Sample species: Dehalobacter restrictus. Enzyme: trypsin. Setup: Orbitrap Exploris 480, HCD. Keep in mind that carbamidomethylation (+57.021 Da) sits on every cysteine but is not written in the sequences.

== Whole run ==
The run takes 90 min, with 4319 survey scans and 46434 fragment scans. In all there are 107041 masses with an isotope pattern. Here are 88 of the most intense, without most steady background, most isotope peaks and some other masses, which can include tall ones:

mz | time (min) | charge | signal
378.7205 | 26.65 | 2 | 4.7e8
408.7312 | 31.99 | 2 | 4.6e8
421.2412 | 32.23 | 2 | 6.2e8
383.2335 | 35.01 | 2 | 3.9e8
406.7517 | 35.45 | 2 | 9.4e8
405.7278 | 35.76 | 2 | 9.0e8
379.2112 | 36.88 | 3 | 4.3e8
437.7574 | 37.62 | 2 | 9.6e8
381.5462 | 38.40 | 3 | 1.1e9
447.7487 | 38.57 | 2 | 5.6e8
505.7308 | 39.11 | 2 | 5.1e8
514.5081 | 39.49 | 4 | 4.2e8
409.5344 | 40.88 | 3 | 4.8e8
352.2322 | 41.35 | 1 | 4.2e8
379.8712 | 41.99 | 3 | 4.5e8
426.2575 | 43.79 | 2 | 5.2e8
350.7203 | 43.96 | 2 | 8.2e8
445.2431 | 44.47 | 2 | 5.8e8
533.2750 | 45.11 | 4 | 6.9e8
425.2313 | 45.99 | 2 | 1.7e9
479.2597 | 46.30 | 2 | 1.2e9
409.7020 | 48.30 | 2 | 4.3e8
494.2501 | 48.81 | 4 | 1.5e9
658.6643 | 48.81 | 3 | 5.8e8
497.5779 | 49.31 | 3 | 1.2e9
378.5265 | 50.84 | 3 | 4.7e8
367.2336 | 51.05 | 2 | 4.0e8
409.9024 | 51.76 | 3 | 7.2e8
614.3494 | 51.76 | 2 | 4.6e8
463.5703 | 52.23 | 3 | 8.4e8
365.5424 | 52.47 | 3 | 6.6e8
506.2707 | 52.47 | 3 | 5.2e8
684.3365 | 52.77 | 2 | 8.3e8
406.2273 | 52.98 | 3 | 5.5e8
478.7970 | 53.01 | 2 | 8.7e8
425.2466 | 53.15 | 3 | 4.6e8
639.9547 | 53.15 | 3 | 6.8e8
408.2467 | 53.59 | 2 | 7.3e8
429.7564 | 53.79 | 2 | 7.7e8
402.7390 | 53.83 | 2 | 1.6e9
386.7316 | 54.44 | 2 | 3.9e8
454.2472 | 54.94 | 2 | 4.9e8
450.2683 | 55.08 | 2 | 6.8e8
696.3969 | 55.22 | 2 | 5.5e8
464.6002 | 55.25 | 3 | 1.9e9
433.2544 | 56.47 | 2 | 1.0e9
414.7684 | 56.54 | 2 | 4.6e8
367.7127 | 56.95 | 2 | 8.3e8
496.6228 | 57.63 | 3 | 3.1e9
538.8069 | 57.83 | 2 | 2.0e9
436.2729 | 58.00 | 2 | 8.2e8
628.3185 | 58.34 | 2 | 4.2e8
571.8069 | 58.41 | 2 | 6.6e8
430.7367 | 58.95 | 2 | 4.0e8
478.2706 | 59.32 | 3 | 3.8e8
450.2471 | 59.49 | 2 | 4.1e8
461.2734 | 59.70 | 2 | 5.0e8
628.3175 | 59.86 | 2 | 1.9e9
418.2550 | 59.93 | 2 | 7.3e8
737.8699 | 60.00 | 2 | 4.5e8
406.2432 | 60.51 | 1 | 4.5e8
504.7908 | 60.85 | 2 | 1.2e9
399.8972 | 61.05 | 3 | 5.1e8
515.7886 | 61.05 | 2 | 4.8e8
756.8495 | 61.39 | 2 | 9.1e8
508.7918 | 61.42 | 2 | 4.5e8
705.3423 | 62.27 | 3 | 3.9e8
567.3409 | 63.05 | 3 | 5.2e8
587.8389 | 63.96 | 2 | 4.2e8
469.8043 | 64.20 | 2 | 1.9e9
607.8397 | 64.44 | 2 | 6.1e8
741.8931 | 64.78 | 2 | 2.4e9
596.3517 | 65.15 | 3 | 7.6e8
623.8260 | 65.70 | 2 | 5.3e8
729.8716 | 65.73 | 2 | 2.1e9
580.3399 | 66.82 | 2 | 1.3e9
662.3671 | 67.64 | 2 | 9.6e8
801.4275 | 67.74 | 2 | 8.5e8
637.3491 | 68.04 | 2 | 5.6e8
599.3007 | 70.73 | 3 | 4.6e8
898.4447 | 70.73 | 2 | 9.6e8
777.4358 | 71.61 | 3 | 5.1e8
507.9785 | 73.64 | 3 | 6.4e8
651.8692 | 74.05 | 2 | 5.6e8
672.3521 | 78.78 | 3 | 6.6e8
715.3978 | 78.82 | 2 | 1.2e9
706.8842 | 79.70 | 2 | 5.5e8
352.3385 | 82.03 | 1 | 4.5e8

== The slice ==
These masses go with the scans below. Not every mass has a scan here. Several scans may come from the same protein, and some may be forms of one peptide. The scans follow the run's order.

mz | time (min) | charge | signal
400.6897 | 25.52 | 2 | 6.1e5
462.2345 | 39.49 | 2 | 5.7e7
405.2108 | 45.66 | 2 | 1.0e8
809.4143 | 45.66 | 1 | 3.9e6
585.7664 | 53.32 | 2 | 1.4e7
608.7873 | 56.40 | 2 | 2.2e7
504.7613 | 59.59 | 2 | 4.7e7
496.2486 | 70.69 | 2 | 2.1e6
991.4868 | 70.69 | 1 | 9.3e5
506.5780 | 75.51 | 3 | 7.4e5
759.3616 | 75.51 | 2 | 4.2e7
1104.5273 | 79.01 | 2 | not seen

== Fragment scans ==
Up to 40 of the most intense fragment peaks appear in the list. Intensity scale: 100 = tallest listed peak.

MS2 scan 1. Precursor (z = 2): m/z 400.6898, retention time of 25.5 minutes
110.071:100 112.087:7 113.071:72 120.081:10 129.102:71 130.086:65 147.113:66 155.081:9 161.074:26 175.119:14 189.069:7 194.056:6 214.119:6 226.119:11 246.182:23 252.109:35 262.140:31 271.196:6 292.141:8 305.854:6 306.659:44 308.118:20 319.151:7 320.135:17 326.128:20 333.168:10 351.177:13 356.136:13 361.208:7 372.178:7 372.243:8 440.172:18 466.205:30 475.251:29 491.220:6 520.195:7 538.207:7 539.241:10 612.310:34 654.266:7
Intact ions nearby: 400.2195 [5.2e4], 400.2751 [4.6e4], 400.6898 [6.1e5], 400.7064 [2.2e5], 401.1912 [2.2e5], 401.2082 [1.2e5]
Shortlist: {"GMHNVDK": "99%"}
Peak assignments:
110.071: H immonium
129.102: y1-H2O
130.086: y1-NH3
147.113: y1
161.074: a2
189.069: b2
214.119: internal NV
252.109: internal HN
262.140: y2
306.659: y5^2
308.118: b3-H2O
326.128: b3
351.177: internal HNV
361.208: y3
372.178: y6^2
440.172: b4
466.205: internal HNVD
475.251: y4
539.241: b5
612.310: y5
654.266: b6

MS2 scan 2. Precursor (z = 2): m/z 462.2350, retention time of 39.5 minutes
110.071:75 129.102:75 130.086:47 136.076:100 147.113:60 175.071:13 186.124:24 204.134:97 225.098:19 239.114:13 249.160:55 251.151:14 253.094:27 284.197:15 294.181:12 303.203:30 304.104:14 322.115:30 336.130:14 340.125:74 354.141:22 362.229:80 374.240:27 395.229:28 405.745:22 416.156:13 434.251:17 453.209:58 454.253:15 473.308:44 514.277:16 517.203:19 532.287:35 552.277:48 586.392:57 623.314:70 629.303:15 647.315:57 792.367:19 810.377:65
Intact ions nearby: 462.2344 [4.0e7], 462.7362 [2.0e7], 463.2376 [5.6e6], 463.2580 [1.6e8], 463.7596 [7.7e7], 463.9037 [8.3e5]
Shortlist: {"LYDHTFK": "99%"}
Peak assignments:
110.071: H immonium
129.102: y1-H2O
130.086: y1-NH3
136.076: Y immonium
147.113: y1
249.160: a2
294.181: y2
336.130: internal DHT-H2O
354.141: internal DHT
395.229: y3
416.156: internal YDH
514.277: y4-H2O
517.203: internal YDHT
532.287: y4
629.303: y5-H2O
647.315: y5
792.367: y6-H2O
810.377: y6

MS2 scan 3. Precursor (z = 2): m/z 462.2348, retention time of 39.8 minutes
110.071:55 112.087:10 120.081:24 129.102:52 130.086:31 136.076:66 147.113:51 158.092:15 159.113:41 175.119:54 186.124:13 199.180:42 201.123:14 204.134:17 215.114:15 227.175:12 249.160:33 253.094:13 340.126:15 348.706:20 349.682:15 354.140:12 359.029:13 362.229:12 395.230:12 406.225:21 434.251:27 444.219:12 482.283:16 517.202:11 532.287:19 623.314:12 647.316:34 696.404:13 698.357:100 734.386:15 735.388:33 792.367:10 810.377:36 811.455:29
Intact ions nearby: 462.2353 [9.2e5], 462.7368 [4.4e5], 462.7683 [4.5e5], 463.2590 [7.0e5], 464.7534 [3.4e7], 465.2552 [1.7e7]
The same precursor as scan 2 and at about the same time. The peaks in common include scan 2's y1, y3, y4, y5 and y6.
Shortlist: {"LYDHTFK": "99%"}
Peak assignments:
110.071: H immonium
120.081: F immonium
129.102: y1-H2O
130.086: y1-NH3
136.076: Y immonium
147.113: y1
249.160: a2
354.140: internal DHT
395.230: y3
517.202: internal YDHT
532.287: y4
647.316: y5
792.367: y6-H2O
810.377: y6

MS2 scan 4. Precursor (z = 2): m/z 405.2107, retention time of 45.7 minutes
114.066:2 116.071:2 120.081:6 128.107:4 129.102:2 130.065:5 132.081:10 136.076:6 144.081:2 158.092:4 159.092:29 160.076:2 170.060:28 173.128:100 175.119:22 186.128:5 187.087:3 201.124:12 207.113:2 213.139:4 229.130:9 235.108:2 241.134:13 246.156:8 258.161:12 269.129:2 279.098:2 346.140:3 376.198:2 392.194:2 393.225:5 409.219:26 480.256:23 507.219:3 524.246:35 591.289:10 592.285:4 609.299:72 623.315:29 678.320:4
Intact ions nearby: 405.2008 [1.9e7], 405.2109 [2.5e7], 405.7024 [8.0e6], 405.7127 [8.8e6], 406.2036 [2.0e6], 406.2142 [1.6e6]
Shortlist: {"SIESFAR": "99%"}
Peak assignments:
120.081: F immonium
158.092: y1-NH3
173.128: a2
175.119: y1
201.124: b2
207.113: internal SF-CO
229.130: y2-NH3
235.108: internal SF
246.156: y2
376.198: y3-NH3
393.225: y3
480.256: y4
591.289: y5-H2O
609.299: y5

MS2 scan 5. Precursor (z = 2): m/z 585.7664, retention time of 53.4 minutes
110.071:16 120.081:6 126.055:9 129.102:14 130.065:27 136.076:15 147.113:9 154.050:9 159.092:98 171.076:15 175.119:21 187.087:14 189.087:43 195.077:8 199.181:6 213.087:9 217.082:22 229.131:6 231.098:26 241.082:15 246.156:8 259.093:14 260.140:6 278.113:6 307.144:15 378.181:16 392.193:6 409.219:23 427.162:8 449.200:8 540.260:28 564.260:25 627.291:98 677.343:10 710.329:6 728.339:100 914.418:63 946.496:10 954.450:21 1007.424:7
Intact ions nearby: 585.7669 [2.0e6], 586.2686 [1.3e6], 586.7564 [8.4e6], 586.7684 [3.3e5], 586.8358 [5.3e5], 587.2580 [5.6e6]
Shortlist: {"SEGGYIWACK": "99%"}
Peak assignments:
129.102: y1-H2O
136.076: Y immonium
147.113: y1
159.092: W immonium
189.087: a2
217.082: b2
278.113: internal GGY
307.144: y2
378.181: y3
564.260: y4
677.343: y5
954.450: y8
Likely co-fragmented peptide: EEWTSMYAR [z=2] - y1 175.119, y2 246.156, b2 259.093, y3 409.219, y4 540.260, y5 627.291, y6 728.339, y7 914.418

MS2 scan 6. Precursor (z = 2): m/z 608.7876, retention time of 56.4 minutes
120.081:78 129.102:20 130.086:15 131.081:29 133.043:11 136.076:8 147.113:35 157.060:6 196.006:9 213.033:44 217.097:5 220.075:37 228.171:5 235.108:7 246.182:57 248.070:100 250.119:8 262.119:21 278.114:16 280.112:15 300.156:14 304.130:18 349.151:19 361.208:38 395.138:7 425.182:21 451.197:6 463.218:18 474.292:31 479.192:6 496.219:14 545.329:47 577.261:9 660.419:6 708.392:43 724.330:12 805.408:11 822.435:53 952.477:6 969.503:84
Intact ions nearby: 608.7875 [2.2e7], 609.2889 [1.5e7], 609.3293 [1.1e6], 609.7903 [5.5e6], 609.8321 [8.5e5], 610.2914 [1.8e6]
Shortlist: {"SCFNYALDVK": "99%"}
Peak assignments:
120.081: F immonium
129.102: y1-H2O
130.086: y1-NH3
133.043: C(cam) immonium
136.076: Y immonium
147.113: y1
220.075: a2
228.171: y2-H2O
235.108: internal YA
246.182: y2
248.070: b2
250.119: internal NY-CO
262.119: internal FN
278.114: internal NY
300.156: internal ALD
349.151: internal NYA
361.208: y3
395.138: b3
425.182: internal FNY
463.218: internal YALD
474.292: y4
496.219: internal FNYA
545.329: y5
708.392: y6
805.408: y7-NH3
822.435: y7
952.477: y8-NH3
969.503: y8

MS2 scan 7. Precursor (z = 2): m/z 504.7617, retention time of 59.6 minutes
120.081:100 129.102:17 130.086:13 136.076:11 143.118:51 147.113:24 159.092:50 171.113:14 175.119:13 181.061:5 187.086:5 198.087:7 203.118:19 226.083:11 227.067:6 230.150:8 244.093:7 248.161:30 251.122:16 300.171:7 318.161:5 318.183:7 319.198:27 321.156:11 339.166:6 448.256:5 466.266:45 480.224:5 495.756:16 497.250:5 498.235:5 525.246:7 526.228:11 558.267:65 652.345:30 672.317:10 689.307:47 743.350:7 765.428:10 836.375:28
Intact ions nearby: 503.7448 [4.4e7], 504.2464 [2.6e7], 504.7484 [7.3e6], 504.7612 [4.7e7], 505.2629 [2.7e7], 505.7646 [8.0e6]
Shortlist: {"QDLWFATK": "99%"}
Peak assignments:
120.081: F immonium
129.102: y1-H2O
130.086: y1-NH3
147.113: y1
159.092: W immonium
226.083: b2-H2O
227.067: b2-NH3
230.150: y2-H2O
244.093: b2
248.161: y2
300.171: internal LW
318.161: y5-NH3^2
319.198: y3
339.166: b3-H2O
448.256: y4-H2O
466.266: y4
495.756: prec-H2O^2
525.246: b4-H2O
526.228: b4-NH3
652.345: y5
672.317: b5-H2O
743.350: b6-H2O
765.428: y6
Likely co-fragmented peptide: GLFMGYYR [z=2] - b2 171.113, y1 175.119, b3 318.183, y4 558.267, y5 689.307, y6 836.375

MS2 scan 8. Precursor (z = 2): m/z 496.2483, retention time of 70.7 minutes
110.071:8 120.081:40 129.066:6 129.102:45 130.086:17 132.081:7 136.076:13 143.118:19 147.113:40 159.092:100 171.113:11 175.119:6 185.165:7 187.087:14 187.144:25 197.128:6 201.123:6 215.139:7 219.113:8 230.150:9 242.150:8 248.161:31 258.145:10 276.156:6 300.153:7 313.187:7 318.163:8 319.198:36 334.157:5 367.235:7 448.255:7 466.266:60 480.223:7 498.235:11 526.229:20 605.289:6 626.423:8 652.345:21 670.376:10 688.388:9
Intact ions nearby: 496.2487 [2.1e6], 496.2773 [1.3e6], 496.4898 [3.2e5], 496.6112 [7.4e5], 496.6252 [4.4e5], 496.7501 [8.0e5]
Relative to scan 7, this peptide measures about 17.03 Da lighter. Shared peaks include that scan's y1, y2, y3, y4 and y5.
Shortlist: {"(-17.03)-QDLWFATK": "99%"}
Peak assignments:
120.081: F immonium
129.102: y1-H2O
130.086: y1-NH3
147.113: y1
159.092: W immonium
219.113: internal FA
230.150: y2-H2O
248.161: y2
318.163: y5-NH3^2
319.198: y3
334.157: internal WF
448.255: y4-H2O
466.266: y4
498.235: a4
526.229: b4
652.345: y5

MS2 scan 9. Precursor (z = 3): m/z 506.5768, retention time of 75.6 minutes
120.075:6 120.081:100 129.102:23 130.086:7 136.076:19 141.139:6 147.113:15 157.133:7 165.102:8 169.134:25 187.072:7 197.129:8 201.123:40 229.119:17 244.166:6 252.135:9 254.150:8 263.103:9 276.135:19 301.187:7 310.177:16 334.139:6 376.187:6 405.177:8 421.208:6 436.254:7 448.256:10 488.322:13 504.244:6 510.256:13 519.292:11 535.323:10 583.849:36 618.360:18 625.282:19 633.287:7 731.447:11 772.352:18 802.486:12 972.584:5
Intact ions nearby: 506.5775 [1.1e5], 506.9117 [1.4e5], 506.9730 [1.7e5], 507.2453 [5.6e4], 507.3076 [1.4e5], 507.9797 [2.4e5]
Shortlist: {"DIFQEIFDAEYK": "99%"}
Peak assignments:
120.081: F immonium
129.102: y1-H2O
130.086: y1-NH3
136.076: Y immonium
147.113: y1
187.072: internal DA
201.123: a2
229.119: b2
263.103: internal FD
276.135: internal FQ
310.177: y2
334.139: internal FDA
376.187: b3
405.177: internal FQE
421.208: y3-H2O
504.244: b4
510.256: y4
625.282: y5
633.287: b5
772.352: y6

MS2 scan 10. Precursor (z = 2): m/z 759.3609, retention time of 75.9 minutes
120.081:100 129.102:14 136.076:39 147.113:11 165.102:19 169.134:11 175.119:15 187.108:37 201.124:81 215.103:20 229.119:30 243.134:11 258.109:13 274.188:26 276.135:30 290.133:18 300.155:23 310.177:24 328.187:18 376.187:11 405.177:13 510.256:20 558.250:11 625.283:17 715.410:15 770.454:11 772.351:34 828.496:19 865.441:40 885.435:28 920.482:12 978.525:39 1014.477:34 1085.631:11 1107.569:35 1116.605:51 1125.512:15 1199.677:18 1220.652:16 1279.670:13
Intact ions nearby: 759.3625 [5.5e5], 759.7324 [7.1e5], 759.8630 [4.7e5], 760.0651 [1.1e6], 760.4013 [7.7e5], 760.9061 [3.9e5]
The same neutral mass as scan 9, at another charge and at about the same time. Recurring here: scan 9's b2, b3, y1, y2, y4, y5 and y6.
Shortlist: {"DIFQEIFDAEYK": "99%"}
Peak assignments:
120.081: F immonium
129.102: y1-H2O
136.076: Y immonium
147.113: y1
201.124: a2
229.119: b2
243.134: internal EI
258.109: internal QE
276.135: internal FQ
310.177: y2
376.187: b3
405.177: internal FQE
510.256: y4
625.283: y5
772.351: y6
885.435: y7
1014.477: y8
1125.512: y9-NH3
Likely co-fragmented peptide: DVIISGGENIYPVQIEDFLR [z=3] - y1 175.119, b2 215.103, b3 328.187, y7 920.482, y9 1116.605, y10 1279.670

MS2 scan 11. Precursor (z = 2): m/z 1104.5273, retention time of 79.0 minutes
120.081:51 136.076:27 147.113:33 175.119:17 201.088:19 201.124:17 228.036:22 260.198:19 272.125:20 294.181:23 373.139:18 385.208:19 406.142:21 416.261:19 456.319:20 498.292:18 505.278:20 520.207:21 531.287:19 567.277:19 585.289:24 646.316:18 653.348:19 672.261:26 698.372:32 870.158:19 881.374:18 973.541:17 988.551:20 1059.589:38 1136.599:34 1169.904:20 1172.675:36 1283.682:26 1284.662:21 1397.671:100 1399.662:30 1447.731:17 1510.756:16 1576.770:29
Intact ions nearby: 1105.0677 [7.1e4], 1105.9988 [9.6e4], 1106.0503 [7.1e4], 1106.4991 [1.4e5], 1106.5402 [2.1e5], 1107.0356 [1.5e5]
Shortlist: {"FADADIEYFYTLIDDAVAR": "90%"}
Peak assignments:
120.081: F immonium
136.076: Y immonium
175.119: y1
373.139: internal ADAD
416.261: y4
520.207: b5
531.287: y5
646.316: y6
973.541: y9
1136.599: y10
1283.682: y11

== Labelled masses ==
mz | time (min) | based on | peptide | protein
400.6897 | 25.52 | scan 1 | GMHNVDK | Isocitrate dehydrogenase [NADP] (A0A857DJC6)
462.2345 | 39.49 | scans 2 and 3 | LYDHTFK | Isocitrate dehydrogenase [NADP] (A0A857DJC6)
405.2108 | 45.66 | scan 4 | SIESFAR | Isocitrate dehydrogenase [NADP] (A0A857DJC6)
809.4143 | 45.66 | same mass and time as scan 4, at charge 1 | SIESFAR | Isocitrate dehydrogenase [NADP] (A0A857DJC6)
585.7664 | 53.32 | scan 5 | SEGGYIWACK | Isocitrate dehydrogenase [NADP] (A0A857DJC6)
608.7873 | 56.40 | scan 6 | SCFNYALDVK | Isocitrate dehydrogenase [NADP] (A0A857DJC6)
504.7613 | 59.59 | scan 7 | QDLWFATK | Isocitrate dehydrogenase [NADP] (A0A857DJC6)
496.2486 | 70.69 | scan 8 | (-17.03)-QDLWFATK | Isocitrate dehydrogenase [NADP] (A0A857DJC6)
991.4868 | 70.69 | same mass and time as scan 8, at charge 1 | (-17.03)-QDLWFATK | Isocitrate dehydrogenase [NADP] (A0A857DJC6)
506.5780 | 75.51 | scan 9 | DIFQEIFDAEYK | Isocitrate dehydrogenase [NADP] (A0A857DJC6)
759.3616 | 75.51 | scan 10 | DIFQEIFDAEYK | Isocitrate dehydrogenase [NADP] (A0A857DJC6)
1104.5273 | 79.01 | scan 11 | FADADIEYFYTLIDDAVAR | Isocitrate dehydrogenase [NADP] (A0A857DJC6)

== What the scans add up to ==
- Scans 1, 2, 3, 4, 5, 6, 7, 8, 9, 10 and 11: 8 peptides of Isocitrate dehydrogenase [NADP] (GQ588_09790, A0A857DJC6). These scans cover residues 179-210, 216-234, 237-255 and 259-268 of its 403 residues.